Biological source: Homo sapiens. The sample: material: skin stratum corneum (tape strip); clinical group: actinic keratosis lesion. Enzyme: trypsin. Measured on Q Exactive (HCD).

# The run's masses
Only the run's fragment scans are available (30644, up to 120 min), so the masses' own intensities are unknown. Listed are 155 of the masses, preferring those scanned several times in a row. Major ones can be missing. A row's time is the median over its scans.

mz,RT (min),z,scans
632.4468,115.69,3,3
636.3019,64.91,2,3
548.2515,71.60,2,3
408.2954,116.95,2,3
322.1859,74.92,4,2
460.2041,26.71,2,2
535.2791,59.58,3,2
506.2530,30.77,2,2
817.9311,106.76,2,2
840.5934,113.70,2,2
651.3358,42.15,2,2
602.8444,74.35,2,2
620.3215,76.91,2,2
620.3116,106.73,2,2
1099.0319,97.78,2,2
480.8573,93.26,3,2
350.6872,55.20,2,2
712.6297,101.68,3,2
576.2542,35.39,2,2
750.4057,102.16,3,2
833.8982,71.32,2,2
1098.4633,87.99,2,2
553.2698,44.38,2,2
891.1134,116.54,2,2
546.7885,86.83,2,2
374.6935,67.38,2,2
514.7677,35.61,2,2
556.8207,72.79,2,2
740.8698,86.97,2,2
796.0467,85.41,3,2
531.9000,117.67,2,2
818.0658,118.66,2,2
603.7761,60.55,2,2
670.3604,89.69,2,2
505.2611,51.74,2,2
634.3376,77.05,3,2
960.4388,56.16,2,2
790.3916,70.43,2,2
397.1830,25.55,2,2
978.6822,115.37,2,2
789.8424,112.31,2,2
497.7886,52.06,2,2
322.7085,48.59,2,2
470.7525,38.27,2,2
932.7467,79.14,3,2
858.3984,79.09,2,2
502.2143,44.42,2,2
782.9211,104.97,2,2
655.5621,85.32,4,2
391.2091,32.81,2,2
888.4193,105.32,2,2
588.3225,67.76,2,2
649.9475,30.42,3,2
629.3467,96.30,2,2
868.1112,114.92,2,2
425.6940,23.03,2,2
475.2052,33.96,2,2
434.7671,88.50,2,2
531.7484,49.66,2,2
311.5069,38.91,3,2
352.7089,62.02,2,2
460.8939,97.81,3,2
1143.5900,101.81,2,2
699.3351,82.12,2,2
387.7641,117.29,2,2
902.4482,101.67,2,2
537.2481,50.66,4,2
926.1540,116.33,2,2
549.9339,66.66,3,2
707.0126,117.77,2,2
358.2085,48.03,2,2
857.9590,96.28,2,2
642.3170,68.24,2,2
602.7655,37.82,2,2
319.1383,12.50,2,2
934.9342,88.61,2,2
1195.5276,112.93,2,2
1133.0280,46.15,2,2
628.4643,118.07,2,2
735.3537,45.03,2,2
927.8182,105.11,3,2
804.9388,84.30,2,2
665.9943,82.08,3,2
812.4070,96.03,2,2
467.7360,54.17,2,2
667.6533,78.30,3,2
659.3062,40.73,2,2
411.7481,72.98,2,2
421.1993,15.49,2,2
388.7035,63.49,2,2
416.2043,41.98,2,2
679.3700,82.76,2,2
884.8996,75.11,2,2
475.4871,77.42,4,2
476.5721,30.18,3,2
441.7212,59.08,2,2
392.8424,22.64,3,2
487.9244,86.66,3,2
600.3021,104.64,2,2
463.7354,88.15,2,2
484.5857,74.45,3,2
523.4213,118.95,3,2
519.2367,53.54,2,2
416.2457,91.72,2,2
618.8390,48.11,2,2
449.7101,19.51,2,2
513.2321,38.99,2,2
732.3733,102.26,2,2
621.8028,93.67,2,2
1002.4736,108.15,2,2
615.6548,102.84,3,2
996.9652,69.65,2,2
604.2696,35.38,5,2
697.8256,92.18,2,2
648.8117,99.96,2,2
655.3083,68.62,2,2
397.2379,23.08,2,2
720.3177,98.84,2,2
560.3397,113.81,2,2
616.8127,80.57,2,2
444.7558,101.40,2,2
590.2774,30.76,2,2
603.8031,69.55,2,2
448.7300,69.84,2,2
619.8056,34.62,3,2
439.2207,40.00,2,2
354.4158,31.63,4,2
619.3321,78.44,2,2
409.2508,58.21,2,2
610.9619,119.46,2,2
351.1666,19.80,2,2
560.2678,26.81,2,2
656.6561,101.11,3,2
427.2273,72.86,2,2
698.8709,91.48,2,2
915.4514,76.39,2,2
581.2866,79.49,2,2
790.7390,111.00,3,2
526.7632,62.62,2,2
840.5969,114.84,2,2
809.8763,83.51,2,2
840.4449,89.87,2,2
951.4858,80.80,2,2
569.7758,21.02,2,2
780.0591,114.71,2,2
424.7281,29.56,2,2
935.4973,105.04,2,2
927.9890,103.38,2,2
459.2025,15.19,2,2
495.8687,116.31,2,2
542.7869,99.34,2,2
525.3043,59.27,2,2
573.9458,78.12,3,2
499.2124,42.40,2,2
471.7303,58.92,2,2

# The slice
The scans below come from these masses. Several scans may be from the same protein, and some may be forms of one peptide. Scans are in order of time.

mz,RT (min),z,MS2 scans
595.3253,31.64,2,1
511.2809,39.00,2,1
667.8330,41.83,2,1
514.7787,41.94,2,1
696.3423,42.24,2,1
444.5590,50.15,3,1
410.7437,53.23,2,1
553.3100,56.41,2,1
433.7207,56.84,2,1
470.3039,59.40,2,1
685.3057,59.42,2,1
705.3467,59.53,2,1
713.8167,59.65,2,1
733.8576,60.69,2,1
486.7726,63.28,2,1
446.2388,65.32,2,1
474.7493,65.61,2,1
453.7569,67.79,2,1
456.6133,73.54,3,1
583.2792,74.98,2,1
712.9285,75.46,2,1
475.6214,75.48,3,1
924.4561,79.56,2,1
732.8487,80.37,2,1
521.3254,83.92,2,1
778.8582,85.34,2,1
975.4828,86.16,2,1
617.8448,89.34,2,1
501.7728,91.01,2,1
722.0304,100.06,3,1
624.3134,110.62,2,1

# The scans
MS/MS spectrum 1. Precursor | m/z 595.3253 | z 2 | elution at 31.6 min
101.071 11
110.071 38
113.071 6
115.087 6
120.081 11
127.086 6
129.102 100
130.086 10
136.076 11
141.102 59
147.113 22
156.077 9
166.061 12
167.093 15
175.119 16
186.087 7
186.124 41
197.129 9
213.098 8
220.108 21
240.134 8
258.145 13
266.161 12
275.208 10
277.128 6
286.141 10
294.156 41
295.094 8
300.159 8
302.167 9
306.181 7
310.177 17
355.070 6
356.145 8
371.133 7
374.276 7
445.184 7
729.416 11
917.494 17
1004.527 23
Sequences that fit:
1. (cam)-KSSTPEEVKK, 0.75
2. K(cam)SSTPEEVKK, 0.10
Protein: Cofilin-1 (CFL1, P23528)
Ions assigned (first sequence): [(129.102, "y1-H2O+"), (130.086, "y1-NH3+"), (147.113, "y1+"), (186.124, "b1+"), (275.208, "y2+"), (286.141, "int STP"), (356.145, "int PEE"), (374.276, "y3+"), (729.416, "y6+"), (917.494, "y8+"), (1004.527, "y9+")]

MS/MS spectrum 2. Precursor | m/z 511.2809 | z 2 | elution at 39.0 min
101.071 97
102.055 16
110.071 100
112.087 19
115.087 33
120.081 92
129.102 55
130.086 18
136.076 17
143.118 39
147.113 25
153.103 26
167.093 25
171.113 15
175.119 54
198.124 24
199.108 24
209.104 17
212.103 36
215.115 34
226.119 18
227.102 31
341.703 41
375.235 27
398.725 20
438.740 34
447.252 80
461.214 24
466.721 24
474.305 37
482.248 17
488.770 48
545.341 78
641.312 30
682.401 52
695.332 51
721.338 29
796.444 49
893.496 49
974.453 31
Sequences that fit:
1. (cam)-APNHAVVTR, 0.85
Protein: Serotransferrin (TF, P02787)
Ions assigned: [(101.071, "a1+"), (110.071, "imm. H"), (112.087, "imm. R-NH3"), (143.118, "int AV-CO"), (171.113, "int AV"), (175.119, "y1+"), (198.124, "a2+"), (209.104, "int HA"), (212.103, "int PN"), (226.119, "b2+"), (341.703, "y6++"), (375.235, "y3+"), (398.725, "y7++"), (438.740, "y8-NH3++"), (447.252, "y8++"), (474.305, "y4+"), (545.341, "y5+"), (682.401, "y6+"), (796.444, "y7+"), (893.496, "y8+")]

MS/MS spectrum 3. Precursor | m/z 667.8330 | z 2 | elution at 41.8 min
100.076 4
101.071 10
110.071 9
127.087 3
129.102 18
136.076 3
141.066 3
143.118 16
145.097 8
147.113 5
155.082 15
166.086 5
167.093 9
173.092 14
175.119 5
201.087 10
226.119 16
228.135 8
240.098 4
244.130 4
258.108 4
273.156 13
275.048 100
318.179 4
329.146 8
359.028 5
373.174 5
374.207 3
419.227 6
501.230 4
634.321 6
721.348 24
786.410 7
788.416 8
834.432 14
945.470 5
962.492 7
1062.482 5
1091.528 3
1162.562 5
Sequences that fit:
1. ATAEQISSQTGNK, 0.99
Protein: 2,4-dienoyl-CoA reductase [(3E)-enoyl-CoA-producing], mitochondrial (DECR1, Q16698)
Ions assigned: [(101.071, "imm. Q"), (129.102, "y1-H2O+"), (145.097, "a2+"), (147.113, "y1+"), (155.082, "b2-H2O+"), (173.092, "b2+"), (226.119, "b3-H2O+"), (244.130, "b3+"), (318.179, "y3+"), (329.146, "int AEQ"), (373.174, "b4+"), (419.227, "y4+"), (501.230, "b5+"), (634.321, "y6+"), (721.348, "y7+"), (834.432, "y8+"), (945.470, "y9-NH3+"), (962.492, "y9+"), (1091.528, "y10+"), (1162.562, "y11+")]

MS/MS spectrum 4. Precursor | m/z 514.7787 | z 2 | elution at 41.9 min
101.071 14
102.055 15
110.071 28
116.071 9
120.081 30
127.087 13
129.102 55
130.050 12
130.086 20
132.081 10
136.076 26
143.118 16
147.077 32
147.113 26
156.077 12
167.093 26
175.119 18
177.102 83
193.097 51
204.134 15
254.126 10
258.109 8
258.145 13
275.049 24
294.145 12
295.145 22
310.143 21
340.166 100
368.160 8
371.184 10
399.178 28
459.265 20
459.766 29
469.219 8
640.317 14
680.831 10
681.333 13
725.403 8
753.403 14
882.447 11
Sequences that fit: unassigned

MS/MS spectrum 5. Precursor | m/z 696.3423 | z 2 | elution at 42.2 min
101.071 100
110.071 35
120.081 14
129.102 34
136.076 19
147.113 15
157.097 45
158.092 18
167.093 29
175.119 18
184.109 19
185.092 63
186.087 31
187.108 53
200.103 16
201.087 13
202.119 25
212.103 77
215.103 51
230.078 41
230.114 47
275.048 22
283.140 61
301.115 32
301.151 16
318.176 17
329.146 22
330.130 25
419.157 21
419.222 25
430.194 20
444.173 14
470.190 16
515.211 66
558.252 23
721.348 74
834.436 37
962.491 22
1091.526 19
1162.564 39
Relative to scan 3, this peptide measures about 57.02 Da heavier. Recurring here: scan 3's y1+, y3+, y4+, y7+, y8+, y9+, y10+ and y11+. Shifted by that mass: that scan's b2+ to 230.114, b3+ to 301.151, b4+ to 430.194, b5+ to 558.252.
Sequences that fit:
1. (cam)-ATAEQISSQTGNK, 0.70
Protein: 2,4-dienoyl-CoA reductase [(3E)-enoyl-CoA-producing], mitochondrial (DECR1, Q16698), if the peptide is right
Ions assigned: [(101.071, "a1+"), (129.102, "y1-H2O+"), (147.113, "y1+"), (201.087, "int AE"), (202.119, "a2+"), (212.103, "b2-H2O+"), (230.114, "b2+"), (283.140, "b3-H2O+"), (301.151, "b3+"), (318.176, "y3+"), (329.146, "int AEQ"), (419.222, "y4+"), (430.194, "b4+"), (558.252, "b5+"), (721.348, "y7+"), (834.436, "y8+"), (962.491, "y9+"), (1091.526, "y10+"), (1162.564, "y11+")]

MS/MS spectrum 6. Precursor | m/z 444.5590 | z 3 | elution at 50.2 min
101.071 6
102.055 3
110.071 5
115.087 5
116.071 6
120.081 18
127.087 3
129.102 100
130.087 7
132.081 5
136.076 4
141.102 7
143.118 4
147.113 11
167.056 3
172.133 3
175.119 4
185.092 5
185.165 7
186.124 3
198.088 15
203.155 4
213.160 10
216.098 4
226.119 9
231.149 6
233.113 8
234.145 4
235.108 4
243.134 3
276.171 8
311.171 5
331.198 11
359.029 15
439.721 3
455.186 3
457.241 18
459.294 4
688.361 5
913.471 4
Sequences that fit:
1. (cam)-VFDPQNDKPSK, 0.70
Protein: Actin-related protein 2/3 complex subunit 3 (ARPC3, O15145), if the peptide is right
Ions assigned: [(101.071, "imm. Q"), (120.081, "imm. F"), (129.102, "a1+"), (130.087, "y1-NH3+"), (147.113, "y1+"), (185.092, "int PS"), (226.119, "int PQ"), (234.145, "y2+"), (276.171, "a2+"), (331.198, "y3+"), (455.186, "int DPQN"), (457.241, "y8++"), (459.294, "y4+"), (688.361, "y6+"), (913.471, "y8+")]

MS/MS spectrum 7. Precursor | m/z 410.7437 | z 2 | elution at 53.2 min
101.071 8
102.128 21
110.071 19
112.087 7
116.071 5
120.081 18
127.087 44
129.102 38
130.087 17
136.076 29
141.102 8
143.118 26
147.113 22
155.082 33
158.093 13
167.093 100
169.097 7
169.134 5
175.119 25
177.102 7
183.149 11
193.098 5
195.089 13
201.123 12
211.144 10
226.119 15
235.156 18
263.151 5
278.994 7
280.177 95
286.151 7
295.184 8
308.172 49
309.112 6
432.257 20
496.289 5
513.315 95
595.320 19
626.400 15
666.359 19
Sequences that fit:
1. H(cam)IPIAGR, 0.35
2. (cam)-HIPIAGR, 0.35
Protein: Actin-related protein 3 (ACTR3, P61158) (or a close relative), if the peptide is right
Ions assigned (first sequence): [(110.071, "imm. H"), (112.087, "imm. R-NH3"), (158.093, "y1-NH3+"), (167.093, "a1+"), (175.119, "y1+"), (183.149, "int IP-CO"), (211.144, "int IP"), (280.177, "a2+"), (286.151, "y3-NH3+"), (308.172, "b2+"), (496.289, "y5-NH3+"), (513.315, "y5+"), (626.400, "y6+")]

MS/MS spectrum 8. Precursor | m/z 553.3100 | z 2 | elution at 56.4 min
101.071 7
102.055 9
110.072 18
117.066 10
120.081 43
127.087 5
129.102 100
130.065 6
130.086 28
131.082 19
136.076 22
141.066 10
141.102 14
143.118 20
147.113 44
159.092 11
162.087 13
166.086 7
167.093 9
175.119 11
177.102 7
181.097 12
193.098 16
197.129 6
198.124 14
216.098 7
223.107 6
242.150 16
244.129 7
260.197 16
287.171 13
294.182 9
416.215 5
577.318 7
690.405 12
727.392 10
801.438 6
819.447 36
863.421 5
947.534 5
Sequences that fit:
1. (cam)-TKELTSELK, 0.85
Protein: Neutrophil gelatinase-associated lipocalin (LCN2, P80188)
Ions assigned: [(102.055, "imm. E"), (129.102, "y1-H2O+"), (130.086, "y1-NH3+"), (131.082, "a1+"), (147.113, "y1+"), (260.197, "y2+"), (287.171, "b2+"), (416.215, "b3+"), (577.318, "y5+"), (690.405, "y6+"), (801.438, "y7-H2O+"), (819.447, "y7+"), (947.534, "y8+")]

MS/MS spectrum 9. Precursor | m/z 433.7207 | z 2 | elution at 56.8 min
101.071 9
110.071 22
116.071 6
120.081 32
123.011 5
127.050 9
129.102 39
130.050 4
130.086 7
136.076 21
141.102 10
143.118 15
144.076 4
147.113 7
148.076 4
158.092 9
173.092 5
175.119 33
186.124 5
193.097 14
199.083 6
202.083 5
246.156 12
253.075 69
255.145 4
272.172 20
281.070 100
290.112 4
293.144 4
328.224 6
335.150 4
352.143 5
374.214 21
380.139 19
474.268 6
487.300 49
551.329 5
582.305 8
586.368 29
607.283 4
Sequences that fit:
1. C(pyrocam)HVLQAR, 0.75
Protein: RasGAP-activating-like protein 1 (RASAL1, O95294), if the peptide is right
Ions assigned: [(101.071, "imm. Q"), (110.071, "imm. H"), (158.092, "y1-NH3+"), (175.119, "y1+"), (246.156, "y2+"), (253.075, "a2+"), (281.070, "b2+"), (352.143, "a3+"), (374.214, "y3+"), (380.139, "b3+"), (487.300, "y4+"), (586.368, "y5+")]

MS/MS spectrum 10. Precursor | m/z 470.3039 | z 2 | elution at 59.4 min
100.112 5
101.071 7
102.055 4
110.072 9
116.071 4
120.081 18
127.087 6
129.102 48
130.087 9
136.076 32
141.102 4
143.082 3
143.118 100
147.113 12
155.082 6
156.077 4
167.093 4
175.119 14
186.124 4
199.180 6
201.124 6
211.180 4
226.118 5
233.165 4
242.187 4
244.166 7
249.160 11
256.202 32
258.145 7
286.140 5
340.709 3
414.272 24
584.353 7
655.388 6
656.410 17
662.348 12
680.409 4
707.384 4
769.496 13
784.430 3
Sequences that fit:
1. (cam)-LLNKPGLK, 0.85
Protein: Aldo-keto reductase family 1 member B10 (AKR1B10, O60218) (or a close relative)
Ions assigned: [(127.087, "int PG-CO"), (129.102, "y1-H2O+"), (130.087, "y1-NH3+"), (143.118, "a1+"), (147.113, "y1+"), (155.082, "int PG"), (242.187, "y2-H2O+"), (256.202, "a2+"), (340.709, "b6++"), (414.272, "y4+"), (656.410, "y6+"), (680.409, "b6+"), (769.496, "y7+")]

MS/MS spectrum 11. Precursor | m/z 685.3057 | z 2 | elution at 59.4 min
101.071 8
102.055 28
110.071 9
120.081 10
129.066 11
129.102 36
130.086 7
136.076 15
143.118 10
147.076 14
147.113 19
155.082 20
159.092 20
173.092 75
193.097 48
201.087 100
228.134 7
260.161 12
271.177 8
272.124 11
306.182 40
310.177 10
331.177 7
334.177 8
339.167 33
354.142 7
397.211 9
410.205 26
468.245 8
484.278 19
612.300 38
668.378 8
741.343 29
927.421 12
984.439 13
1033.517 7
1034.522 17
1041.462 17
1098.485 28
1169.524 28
Sequences that fit:
1. AEAGGGWEGSASYK, 0.99
Protein: WW domain-binding protein 2 (WBP2, Q969T9)
Ions assigned: [(101.071, "int AG-CO"), (102.055, "imm. E"), (129.066, "int AG"), (129.102, "y1-H2O+"), (130.086, "y1-NH3+"), (136.076, "imm. Y"), (147.113, "y1+"), (159.092, "imm. W"), (173.092, "a2+"), (201.087, "b2+"), (272.124, "b3+"), (310.177, "y2+"), (397.211, "y3+"), (468.245, "y4+"), (612.300, "y6+"), (741.343, "y7+"), (927.421, "y8+"), (984.439, "y9+"), (1041.462, "y10+"), (1098.485, "y11+"), (1169.524, "y12+")]

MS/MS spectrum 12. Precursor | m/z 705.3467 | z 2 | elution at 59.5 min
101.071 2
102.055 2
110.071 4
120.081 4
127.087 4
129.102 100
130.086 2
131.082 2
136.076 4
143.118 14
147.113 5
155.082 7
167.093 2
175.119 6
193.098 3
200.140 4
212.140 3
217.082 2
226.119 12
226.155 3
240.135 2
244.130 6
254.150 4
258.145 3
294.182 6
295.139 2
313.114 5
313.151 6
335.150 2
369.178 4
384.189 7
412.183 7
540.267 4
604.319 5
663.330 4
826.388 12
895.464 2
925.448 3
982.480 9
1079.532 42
Sequences that fit:
1. SDKPGVYTNIC(cam)R, 0.99
Protein: Kallikrein-8 (KLK8, O60259)
Ions assigned: [(136.076, "imm. Y"), (175.119, "y1+"), (254.150, "int PGV"), (313.151, "b3-H2O+"), (335.150, "y2+"), (540.267, "y9++"), (604.319, "y10++"), (663.330, "y5+"), (826.388, "y6+"), (925.448, "y7+"), (982.480, "y8+"), (1079.532, "y9+")]

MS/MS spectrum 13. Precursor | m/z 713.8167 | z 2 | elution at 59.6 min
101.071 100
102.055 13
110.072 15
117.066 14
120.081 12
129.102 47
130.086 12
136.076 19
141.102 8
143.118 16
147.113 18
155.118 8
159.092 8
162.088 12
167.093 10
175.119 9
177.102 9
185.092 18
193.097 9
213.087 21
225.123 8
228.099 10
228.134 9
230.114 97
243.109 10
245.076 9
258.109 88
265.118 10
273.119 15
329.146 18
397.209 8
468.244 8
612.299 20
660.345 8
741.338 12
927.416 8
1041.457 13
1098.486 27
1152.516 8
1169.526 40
Relative to scan 11, this peptide measures about 57.02 Da heavier. Shared peaks include that scan's y3+, y4+, y6+, y7+, y8+, y10+, y11+ and y12+. Moved by the same mass: that scan's b2+ to 258.109, b3+ to 329.146.
Sequences that fit:
1. (cam)-AEAGGGWEGSASYK, 0.55
2. AE(cam)AGGGWEGSASYK, 0.10
Protein: WW domain-binding protein 2 (WBP2, Q969T9), if the peptide is right
Ions assigned (first sequence): [(101.071, "a1+"), (102.055, "imm. E"), (129.102, "y1-H2O+"), (130.086, "y1-NH3+"), (136.076, "imm. Y"), (147.113, "y1+"), (159.092, "imm. W"), (230.114, "a2+"), (243.109, "int AGGG"), (258.109, "b2+"), (329.146, "b3+"), (397.209, "y3+"), (468.244, "y4+"), (612.299, "y6+"), (741.338, "y7+"), (927.416, "y8+"), (1041.457, "y10+"), (1098.486, "y11+"), (1169.526, "y12+")]

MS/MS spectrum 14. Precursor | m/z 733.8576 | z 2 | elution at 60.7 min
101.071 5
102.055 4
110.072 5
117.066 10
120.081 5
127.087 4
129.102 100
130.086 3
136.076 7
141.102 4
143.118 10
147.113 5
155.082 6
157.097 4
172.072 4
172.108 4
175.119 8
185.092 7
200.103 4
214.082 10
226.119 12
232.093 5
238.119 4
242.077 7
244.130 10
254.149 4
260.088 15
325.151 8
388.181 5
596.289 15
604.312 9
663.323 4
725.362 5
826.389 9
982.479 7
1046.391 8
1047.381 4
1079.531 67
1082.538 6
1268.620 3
Relative to scan 12, this peptide measures about 57.02 Da heavier. Recurring here: scan 12's y1+, y5+, y6+, y8+, y9+ and y10++.
Sequences that fit:
1. (cam)-SDKPGVYTNIC(cam)R, 0.70
Protein: Kallikrein-8 (KLK8, O60259), if the peptide is right
Ions assigned: [(117.066, "a1+"), (136.076, "imm. Y"), (175.119, "y1+"), (232.093, "a2+"), (242.077, "b2-H2O+"), (254.149, "int PGV"), (260.088, "b2+"), (388.181, "b3+"), (604.312, "y10++"), (663.323, "y5+"), (826.389, "y6+"), (982.479, "y8+"), (1079.531, "y9+")]

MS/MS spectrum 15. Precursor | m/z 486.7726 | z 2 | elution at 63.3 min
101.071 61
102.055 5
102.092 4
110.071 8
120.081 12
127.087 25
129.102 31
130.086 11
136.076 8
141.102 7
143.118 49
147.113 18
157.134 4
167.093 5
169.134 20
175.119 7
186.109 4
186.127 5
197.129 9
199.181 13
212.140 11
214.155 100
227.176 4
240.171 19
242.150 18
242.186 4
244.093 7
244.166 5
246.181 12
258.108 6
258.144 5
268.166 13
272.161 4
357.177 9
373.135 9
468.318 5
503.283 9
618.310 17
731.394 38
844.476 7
Sequences that fit:
1. (cam)-ALIDQEVK, 0.85
Protein: Acyl-protein thioesterase 1 (LYPLA1, O75608)
Ions assigned: [(101.071, "a1+"), (102.055, "imm. E"), (129.102, "y1-H2O+"), (130.086, "y1-NH3+"), (147.113, "y1+"), (199.181, "int LI-CO"), (214.155, "a2+"), (227.176, "int LI"), (242.150, "b2+"), (244.093, "int DQ"), (246.181, "y2+"), (258.108, "int QE"), (357.177, "int IDQ"), (373.135, "int DQE"), (503.283, "y4+"), (618.310, "y5+"), (731.394, "y6+"), (844.476, "y7+")]

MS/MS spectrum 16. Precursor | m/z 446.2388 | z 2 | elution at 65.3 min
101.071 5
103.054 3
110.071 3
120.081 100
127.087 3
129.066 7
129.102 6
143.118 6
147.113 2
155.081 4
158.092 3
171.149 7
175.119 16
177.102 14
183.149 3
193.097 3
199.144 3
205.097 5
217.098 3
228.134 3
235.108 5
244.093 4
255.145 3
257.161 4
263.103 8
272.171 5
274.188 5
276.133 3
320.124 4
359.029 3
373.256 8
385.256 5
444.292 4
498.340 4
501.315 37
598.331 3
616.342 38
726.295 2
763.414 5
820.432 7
Sequences that fit:
1. AGFDGAVVR, 0.99
Protein: Three prime repair exonuclease 2 (TREX2, Q9BQ50)
Ions assigned: [(101.071, "a2+"), (120.081, "imm. F"), (129.066, "b2+"), (158.092, "y1-NH3+"), (171.149, "int VV-CO"), (175.119, "y1+"), (177.102, "int GF-CO"), (199.144, "int VV"), (205.097, "int GF"), (228.134, "int GAV"), (235.108, "int FD-CO"), (244.093, "int DGA"), (257.161, "y2-NH3+"), (263.103, "int FD"), (274.188, "y2+"), (276.133, "b3+"), (320.124, "int GFD"), (373.256, "y3+"), (444.292, "y4+"), (501.315, "y5+"), (598.331, "y6-H2O+"), (616.342, "y6+"), (763.414, "y7+"), (820.432, "y8+")]

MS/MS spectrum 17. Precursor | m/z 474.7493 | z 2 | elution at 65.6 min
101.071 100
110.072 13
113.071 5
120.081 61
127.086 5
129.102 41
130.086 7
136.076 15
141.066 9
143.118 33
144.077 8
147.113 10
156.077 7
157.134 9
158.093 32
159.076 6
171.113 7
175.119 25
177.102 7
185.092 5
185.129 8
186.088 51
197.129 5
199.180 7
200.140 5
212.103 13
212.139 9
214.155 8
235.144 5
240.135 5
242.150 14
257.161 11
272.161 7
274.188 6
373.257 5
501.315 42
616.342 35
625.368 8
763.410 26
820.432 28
Relative to scan 16, the neutral mass is about 57.02 Da heavier. Shared peaks include that scan's y1+, y2+, y3+, y5+, y6+, y7+ and y8+. Shifted by that mass: that scan's b2+ to 186.088.
Sequences that fit:
1. (cam)-AGFDGAVVR, 0.85
Protein: Three prime repair exonuclease 2 (TREX2, Q9BQ50)
Ions assigned: [(101.071, "a1+"), (120.081, "imm. F"), (143.118, "int AV-CO"), (158.093, "a2+"), (171.113, "int AV"), (175.119, "y1+"), (186.088, "b2+"), (257.161, "y2-NH3+"), (274.188, "y2+"), (373.257, "y3+"), (501.315, "y5+"), (616.342, "y6+"), (763.410, "y7+"), (820.432, "y8+")]

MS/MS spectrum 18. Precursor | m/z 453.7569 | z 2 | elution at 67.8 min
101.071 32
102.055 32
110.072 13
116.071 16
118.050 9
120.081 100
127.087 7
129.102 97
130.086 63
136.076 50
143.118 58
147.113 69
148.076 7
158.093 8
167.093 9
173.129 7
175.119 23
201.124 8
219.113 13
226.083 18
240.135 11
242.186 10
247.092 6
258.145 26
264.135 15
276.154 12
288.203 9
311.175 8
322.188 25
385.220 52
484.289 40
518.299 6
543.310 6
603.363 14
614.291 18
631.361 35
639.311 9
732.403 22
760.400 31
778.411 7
Sequences that fit:
1. RLDVFEK, 0.90
Protein: 26S proteasome non-ATPase regulatory subunit 1 (PSMD1, Q99460)
Ions assigned: [(102.055, "imm. E"), (120.081, "imm. F"), (129.102, "y1-H2O+"), (130.086, "y1-NH3+"), (147.113, "y1+"), (258.145, "y2-H2O+"), (276.154, "y2+"), (385.220, "b3+"), (484.289, "b4+"), (603.363, "a5+"), (631.361, "b5+"), (732.403, "a6+"), (760.400, "b6+")]

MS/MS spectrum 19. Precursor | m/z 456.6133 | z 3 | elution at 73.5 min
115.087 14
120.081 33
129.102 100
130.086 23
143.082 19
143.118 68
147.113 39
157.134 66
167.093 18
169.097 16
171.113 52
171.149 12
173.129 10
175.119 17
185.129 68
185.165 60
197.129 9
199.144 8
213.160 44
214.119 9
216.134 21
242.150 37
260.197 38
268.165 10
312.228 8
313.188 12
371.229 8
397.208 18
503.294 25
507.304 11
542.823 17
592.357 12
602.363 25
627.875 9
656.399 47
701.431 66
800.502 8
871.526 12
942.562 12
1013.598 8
Sequences that fit:
1. IAVAAASKPAVEIK, 0.99
Protein: Cellular retinoic acid-binding protein 2 (CRABP2, P29373)
Ions assigned: [(129.102, "y1-H2O+"), (130.086, "y1-NH3+"), (147.113, "y1+"), (157.134, "a2+"), (185.129, "b2+"), (214.119, "int AAA"), (242.150, "int AVA"), (260.197, "y2+"), (268.165, "int PAV"), (313.188, "int SKP"), (371.229, "y3-H2O+"), (397.208, "int PAVE"), (507.304, "y10++"), (542.823, "y11++"), (592.357, "y12++"), (602.363, "b13-H2O++"), (627.875, "y13++"), (656.399, "y6+"), (871.526, "y8+"), (942.562, "y9+"), (1013.598, "y10+")]

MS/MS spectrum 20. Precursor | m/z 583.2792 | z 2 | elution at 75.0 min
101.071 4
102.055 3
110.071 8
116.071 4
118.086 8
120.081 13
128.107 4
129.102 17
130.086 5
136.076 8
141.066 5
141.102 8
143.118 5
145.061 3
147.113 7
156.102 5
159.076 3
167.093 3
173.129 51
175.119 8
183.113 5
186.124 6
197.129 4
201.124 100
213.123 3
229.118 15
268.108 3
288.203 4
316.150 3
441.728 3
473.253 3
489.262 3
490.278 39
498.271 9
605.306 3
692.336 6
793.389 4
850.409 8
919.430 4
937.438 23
Sequences that fit:
1. DISGTSDPFAR, 0.99
Protein: RasGAP-activating-like protein 1 (RASAL1, O95294)
Ions assigned: [(120.081, "imm. F"), (141.066, "int GT-H2O"), (145.061, "int SG"), (159.076, "int GT"), (175.119, "y1+"), (201.124, "a2+"), (229.118, "b2+"), (316.150, "b3+"), (473.253, "y4-NH3+"), (490.278, "y4+"), (605.306, "y5+"), (692.336, "y6+"), (793.389, "y7+"), (850.409, "y8+"), (919.430, "y9-H2O+"), (937.438, "y9+")]

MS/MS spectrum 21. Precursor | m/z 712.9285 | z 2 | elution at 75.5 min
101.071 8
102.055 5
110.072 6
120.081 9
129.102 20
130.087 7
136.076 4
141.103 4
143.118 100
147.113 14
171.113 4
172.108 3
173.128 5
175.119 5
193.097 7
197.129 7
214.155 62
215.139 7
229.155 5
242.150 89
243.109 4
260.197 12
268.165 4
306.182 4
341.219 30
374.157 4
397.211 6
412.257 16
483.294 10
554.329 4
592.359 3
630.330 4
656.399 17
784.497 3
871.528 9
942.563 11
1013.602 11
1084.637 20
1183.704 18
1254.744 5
Against scan 19, this peptide measures about 57.02 Da heavier. Shared peaks include scan 19's y1+, y2+, y6+, y8+, y9+, y10+ and y12++. Shifted by that mass: that scan's b2+ to 242.150.
Sequences that fit:
1. (cam)-IAVAAASKPAVEIK, 0.85
Protein: Cellular retinoic acid-binding protein 2 (CRABP2, P29373)
Ions assigned: [(102.055, "imm. E"), (129.102, "y1-H2O+"), (130.087, "y1-NH3+"), (143.118, "a1+"), (147.113, "y1+"), (171.113, "b1+"), (214.155, "a2+"), (242.150, "b2+"), (260.197, "y2+"), (268.165, "int PAV"), (341.219, "b3+"), (397.211, "int PAVE"), (412.257, "b4+"), (483.294, "b5+"), (554.329, "b6+"), (592.359, "y12++"), (656.399, "y6+"), (784.497, "y7+"), (871.528, "y8+"), (942.563, "y9+"), (1013.602, "y10+"), (1084.637, "y11+"), (1183.704, "y12+"), (1254.744, "y13+")]

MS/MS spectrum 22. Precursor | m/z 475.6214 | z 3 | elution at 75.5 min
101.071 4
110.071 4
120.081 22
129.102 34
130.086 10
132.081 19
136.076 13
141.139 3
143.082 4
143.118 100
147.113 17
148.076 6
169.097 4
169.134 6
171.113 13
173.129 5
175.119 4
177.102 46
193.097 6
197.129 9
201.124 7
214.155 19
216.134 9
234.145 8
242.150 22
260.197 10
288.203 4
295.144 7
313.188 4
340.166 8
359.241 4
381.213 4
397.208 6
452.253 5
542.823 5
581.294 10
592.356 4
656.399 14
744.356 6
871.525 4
The same neutral mass as scan 21, at another charge and at about the same time. The peaks in common include that scan's b1+, b2+, y1+, y2+, y6+, y8+ and y12++.
Sequences that fit:
1. (cam)-IAVAAASKPAVEIK, 0.85
Protein: Cellular retinoic acid-binding protein 2 (CRABP2, P29373)
Ions assigned: [(129.102, "y1-H2O+"), (130.086, "y1-NH3+"), (143.082, "int AA"), (143.118, "a1+"), (147.113, "y1+"), (169.097, "int PA"), (171.113, "b1+"), (214.155, "a2+"), (216.134, "int SK"), (242.150, "b2+"), (260.197, "y2+"), (313.188, "int SKP"), (397.208, "int PAVE"), (542.823, "y11++"), (592.356, "y12++"), (656.399, "y6+"), (871.525, "y8+")]

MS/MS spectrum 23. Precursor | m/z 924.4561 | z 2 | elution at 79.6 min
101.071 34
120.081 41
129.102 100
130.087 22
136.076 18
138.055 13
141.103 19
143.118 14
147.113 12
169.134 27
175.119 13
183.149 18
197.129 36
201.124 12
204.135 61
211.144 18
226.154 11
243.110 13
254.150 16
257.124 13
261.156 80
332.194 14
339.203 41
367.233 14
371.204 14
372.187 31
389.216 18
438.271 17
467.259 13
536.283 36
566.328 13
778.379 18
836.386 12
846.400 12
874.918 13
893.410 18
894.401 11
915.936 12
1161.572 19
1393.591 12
Sequences that fit: no peptide assigned

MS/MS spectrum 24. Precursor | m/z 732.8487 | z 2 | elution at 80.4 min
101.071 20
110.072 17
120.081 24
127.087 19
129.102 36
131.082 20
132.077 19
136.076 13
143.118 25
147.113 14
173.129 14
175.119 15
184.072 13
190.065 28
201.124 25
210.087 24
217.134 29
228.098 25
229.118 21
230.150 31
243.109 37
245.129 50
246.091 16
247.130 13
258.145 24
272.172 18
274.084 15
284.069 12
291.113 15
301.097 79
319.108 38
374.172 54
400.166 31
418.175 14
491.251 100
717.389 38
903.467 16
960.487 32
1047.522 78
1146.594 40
Sequences that fit:
1. (cam)-C(cam)TVSGWGTVTSPR, 0.70
Protein: Kallikrein-8 (KLK8, O60259), if the peptide is right
Ions assigned: [(175.119, "y1+"), (190.065, "a1+"), (258.145, "int GTV"), (272.172, "y2+"), (291.113, "a2+"), (301.097, "b2-H2O+"), (319.108, "b2+"), (400.166, "b3-H2O+"), (418.175, "b3+"), (717.389, "y7+"), (903.467, "y8+"), (960.487, "y9+"), (1047.522, "y10+"), (1146.594, "y11+")]

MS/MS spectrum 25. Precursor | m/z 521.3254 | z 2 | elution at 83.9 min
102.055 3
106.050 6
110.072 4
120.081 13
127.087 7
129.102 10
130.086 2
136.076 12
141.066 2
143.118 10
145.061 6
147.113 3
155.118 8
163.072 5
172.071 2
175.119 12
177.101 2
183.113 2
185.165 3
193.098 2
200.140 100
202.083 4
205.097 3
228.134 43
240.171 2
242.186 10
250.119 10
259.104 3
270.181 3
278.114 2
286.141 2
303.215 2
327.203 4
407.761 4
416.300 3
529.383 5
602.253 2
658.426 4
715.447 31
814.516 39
Sequences that fit:
1. (cam)-GLVGEIIKR, 0.65
Protein: Nucleoside diphosphate kinase B (NME2, P22392) (or a close relative), if the peptide is right
Ions assigned: [(102.055, "imm. E"), (175.119, "y1+"), (200.140, "a2+"), (228.134, "b2+"), (242.186, "int IK"), (270.181, "int LVG"), (286.141, "int VGE"), (303.215, "y2+"), (327.203, "b3+"), (407.761, "y7++"), (416.300, "y3+"), (529.383, "y4+"), (658.426, "y5+"), (715.447, "y6+"), (814.516, "y7+")]

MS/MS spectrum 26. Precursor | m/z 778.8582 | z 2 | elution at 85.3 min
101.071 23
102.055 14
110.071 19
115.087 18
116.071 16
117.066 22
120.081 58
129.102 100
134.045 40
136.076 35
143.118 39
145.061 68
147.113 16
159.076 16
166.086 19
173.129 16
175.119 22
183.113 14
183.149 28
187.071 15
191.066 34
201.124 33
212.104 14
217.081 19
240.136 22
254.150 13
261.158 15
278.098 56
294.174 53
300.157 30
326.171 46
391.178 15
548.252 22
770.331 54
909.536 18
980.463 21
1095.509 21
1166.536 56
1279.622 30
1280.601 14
Sequences that fit:
1. KPADDQDPIDALSGD, 0.99
Protein: Calpastatin (CAST, P20810)
Ions assigned: [(101.071, "imm. Q"), (134.045, "y1+"), (191.066, "y2+"), (278.098, "y3+"), (300.157, "int IDA"), (326.171, "int DPI"), (391.178, "y4+"), (548.252, "b10++"), (770.331, "b7+"), (980.463, "b9+"), (1095.509, "b10+"), (1166.536, "b11+"), (1279.622, "b12+")]

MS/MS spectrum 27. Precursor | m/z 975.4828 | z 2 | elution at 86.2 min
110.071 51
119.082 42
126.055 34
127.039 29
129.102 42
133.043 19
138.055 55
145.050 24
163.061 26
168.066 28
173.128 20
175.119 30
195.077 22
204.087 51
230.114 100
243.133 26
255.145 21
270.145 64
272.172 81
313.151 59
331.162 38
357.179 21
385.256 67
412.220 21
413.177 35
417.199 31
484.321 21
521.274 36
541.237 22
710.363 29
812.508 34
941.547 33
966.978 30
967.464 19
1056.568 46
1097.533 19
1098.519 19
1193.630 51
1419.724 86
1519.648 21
Sequences that fit:
1. SSLENPEHDESGALVLPR, 0.99
Protein: Three prime repair exonuclease 2 (TREX2, Q9BQ50)
Ions assigned: [(110.071, "imm. H"), (175.119, "y1+"), (243.133, "int LE"), (255.145, "y2-NH3+"), (270.145, "b3-H2O+"), (272.172, "y2+"), (357.179, "int LEN"), (385.256, "y3+"), (417.199, "b4+"), (484.321, "y4+"), (710.363, "y13++"), (812.508, "y8+"), (941.547, "y9+"), (966.978, "prec-NH3++"), (1056.568, "y10+"), (1193.630, "y11+"), (1419.724, "y13+")]

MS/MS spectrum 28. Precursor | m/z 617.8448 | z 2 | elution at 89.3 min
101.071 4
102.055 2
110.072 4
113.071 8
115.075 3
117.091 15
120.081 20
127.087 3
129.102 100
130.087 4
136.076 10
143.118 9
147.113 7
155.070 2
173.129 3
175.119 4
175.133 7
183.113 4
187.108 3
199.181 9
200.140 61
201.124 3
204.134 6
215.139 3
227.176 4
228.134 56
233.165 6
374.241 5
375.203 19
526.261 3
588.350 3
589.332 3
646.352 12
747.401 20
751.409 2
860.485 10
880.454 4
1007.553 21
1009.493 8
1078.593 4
Sequences that fit:
1. (cam)-VAFITGGGTGLGK, 0.90
Protein: 2,4-dienoyl-CoA reductase [(3E)-enoyl-CoA-producing], mitochondrial (DECR1, Q16698)
Ions assigned: [(120.081, "imm. F"), (129.102, "a1+"), (130.087, "y1-NH3+"), (147.113, "y1+"), (187.108, "y2-NH3+"), (200.140, "a2+"), (204.134, "y2+"), (215.139, "int IT"), (228.134, "b2+"), (374.241, "y4+"), (375.203, "b3+"), (589.332, "b5+"), (646.352, "b6+"), (747.401, "y9+"), (860.485, "y10+"), (1007.553, "y11+"), (1078.593, "y12+")]

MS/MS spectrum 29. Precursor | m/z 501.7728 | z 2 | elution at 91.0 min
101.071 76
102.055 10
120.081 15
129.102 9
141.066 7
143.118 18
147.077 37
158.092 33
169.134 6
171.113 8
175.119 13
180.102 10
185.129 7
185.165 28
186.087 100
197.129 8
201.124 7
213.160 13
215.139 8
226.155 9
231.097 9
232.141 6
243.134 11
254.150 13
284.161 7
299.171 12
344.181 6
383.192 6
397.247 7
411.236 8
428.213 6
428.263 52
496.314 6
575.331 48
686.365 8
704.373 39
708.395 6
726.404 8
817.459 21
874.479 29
Sequences that fit:
1. (cam)-QIEKNWK, 0.65
Protein: HEAT repeat-containing protein 1 (HEATR1, Q9H583), if the peptide is right
Ions assigned: [(101.071, "imm. Q"), (102.055, "imm. E"), (129.102, "y1-H2O+"), (158.092, "a1+"), (186.087, "b1+"), (299.171, "b2+"), (344.181, "y5-NH3++"), (428.213, "b3+"), (575.331, "y4+"), (686.365, "y5-H2O+"), (704.373, "y5+"), (817.459, "y6+")]

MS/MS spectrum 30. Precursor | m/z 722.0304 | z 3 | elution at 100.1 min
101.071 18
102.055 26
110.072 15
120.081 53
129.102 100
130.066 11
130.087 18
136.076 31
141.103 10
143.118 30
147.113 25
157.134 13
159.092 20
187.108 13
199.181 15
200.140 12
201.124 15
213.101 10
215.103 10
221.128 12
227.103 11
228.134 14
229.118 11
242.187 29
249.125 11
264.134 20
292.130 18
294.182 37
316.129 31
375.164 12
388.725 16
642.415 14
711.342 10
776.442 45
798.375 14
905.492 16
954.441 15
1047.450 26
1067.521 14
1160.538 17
Sequences that fit:
1. KDTSEDIEELVEPVAAHGPK, 0.90
Protein: 26S proteasome non-ATPase regulatory subunit 1 (PSMD1, Q99460)
Ions assigned: [(102.055, "imm. E"), (110.072, "imm. H"), (129.102, "y1-H2O+"), (130.087, "y1-NH3+"), (147.113, "y1+"), (227.103, "b2-NH3+"), (388.725, "y8++"), (776.442, "y8+"), (905.492, "y9+"), (1047.450, "b9+"), (1160.538, "b10+")]

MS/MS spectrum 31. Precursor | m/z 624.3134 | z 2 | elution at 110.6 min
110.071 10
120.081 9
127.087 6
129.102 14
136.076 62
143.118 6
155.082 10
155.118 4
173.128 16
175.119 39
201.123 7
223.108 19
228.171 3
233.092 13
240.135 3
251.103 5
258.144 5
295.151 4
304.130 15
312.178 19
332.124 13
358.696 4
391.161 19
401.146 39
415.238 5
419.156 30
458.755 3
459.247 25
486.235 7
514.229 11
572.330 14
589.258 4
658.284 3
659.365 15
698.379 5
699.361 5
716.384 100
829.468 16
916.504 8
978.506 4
Sequences that fit:
1. (pyro)-QGYSLGSLFHR, 0.99
Protein: Three prime repair exonuclease 2 (TREX2, Q9BQ50)
Ions assigned: [(110.071, "imm. H"), (120.081, "imm. F"), (136.076, "imm. Y"), (173.128, "int SL-CO"), (175.119, "y1+"), (201.123, "int SL"), (223.108, "int YS-CO"), (233.092, "int YS-H2O"), (240.135, "int SLG-H2O"), (251.103, "int YS"), (258.144, "int SLG"), (295.151, "y2-NH3+"), (304.130, "a3+"), (312.178, "y2+"), (332.124, "b3+"), (358.696, "y6++"), (391.161, "a4+"), (401.146, "b4-H2O+"), (415.238, "y7++"), (419.156, "b4+"), (458.755, "y8++"), (459.247, "y3+"), (514.229, "b5-H2O+"), (572.330, "y4+"), (589.258, "b6+"), (658.284, "b7-H2O+"), (659.365, "y5+"), (698.379, "y6-H2O+"), (699.361, "y6-NH3+"), (716.384, "y6+"), (829.468, "y7+"), (916.504, "y8+")]

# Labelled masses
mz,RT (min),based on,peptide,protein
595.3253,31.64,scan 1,(cam)-KSSTPEEVKK (site uncertain),CFL1
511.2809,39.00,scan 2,(cam)-APNHAVVTR,TF
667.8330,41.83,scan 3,ATAEQISSQTGNK,DECR1
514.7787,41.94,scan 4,unknown,-
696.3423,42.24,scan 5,(cam)-ATAEQISSQTGNK (uncertain),"DECR1, if the peptide is right"
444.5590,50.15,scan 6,(cam)-VFDPQNDKPSK (uncertain),"ARPC3, if the peptide is right"
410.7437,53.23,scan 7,H(cam)IPIAGR (only a guess),"ACTR3 (or a close relative), if the peptide is right"
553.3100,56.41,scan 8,(cam)-TKELTSELK,LCN2
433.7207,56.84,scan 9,C(pyrocam)HVLQAR (uncertain),"RASAL1, if the peptide is right"
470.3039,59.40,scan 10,(cam)-LLNKPGLK,AKR1B10 (or a close relative)
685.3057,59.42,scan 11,AEAGGGWEGSASYK,WBP2
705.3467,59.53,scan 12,SDKPGVYTNIC(cam)R,KLK8
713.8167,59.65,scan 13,(cam)-AEAGGGWEGSASYK (uncertain),"WBP2, if the peptide is right"
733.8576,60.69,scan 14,(cam)-SDKPGVYTNIC(cam)R (uncertain),"KLK8, if the peptide is right"
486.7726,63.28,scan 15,(cam)-ALIDQEVK,LYPLA1
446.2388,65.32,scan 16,AGFDGAVVR,TREX2
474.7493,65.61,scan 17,(cam)-AGFDGAVVR,TREX2
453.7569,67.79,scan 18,RLDVFEK,PSMD1
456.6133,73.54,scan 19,IAVAAASKPAVEIK,CRABP2
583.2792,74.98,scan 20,DISGTSDPFAR,RASAL1
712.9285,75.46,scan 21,(cam)-IAVAAASKPAVEIK,CRABP2
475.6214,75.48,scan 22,(cam)-IAVAAASKPAVEIK,CRABP2
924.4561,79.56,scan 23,unknown,-
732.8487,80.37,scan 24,(cam)-C(cam)TVSGWGTVTSPR (uncertain),"KLK8, if the peptide is right"
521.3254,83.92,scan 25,(cam)-GLVGEIIKR (uncertain),"NME2 (or a close relative), if the peptide is right"
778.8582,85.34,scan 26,KPADDQDPIDALSGD,CAST
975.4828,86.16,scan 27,SSLENPEHDESGALVLPR,TREX2
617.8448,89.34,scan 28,(cam)-VAFITGGGTGLGK,DECR1
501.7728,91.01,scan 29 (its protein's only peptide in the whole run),(cam)-QIEKNWK (uncertain),"HEATR1, if the peptide is right (rests on one peptide)"
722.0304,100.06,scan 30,KDTSEDIEELVEPVAAHGPK,PSMD1
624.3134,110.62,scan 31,(pyro)-QGYSLGSLFHR,TREX2

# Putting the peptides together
- Scans 3 and 28: 2 peptides of 2,4-dienoyl-CoA reductase [(3E)-enoyl-CoA-producing], mitochondrial (DECR1, Q16698). These scans cover residues 61-73 and 98-110 of its 335 residues. Scan 5 may belong here too.
- Scans 16, 17, 27 and 31: 3 peptides of Three prime repair exonuclease 2 (TREX2, Q9BQ50). These scans cover residues 38-55, 91-99 and 168-178 of its 236 residues.
- Scans 18 and 30: 2 peptides of 26S proteasome non-ATPase regulatory subunit 1 (PSMD1, Q99460). These scans cover residues 159-165 and 915-934 of its 953 residues.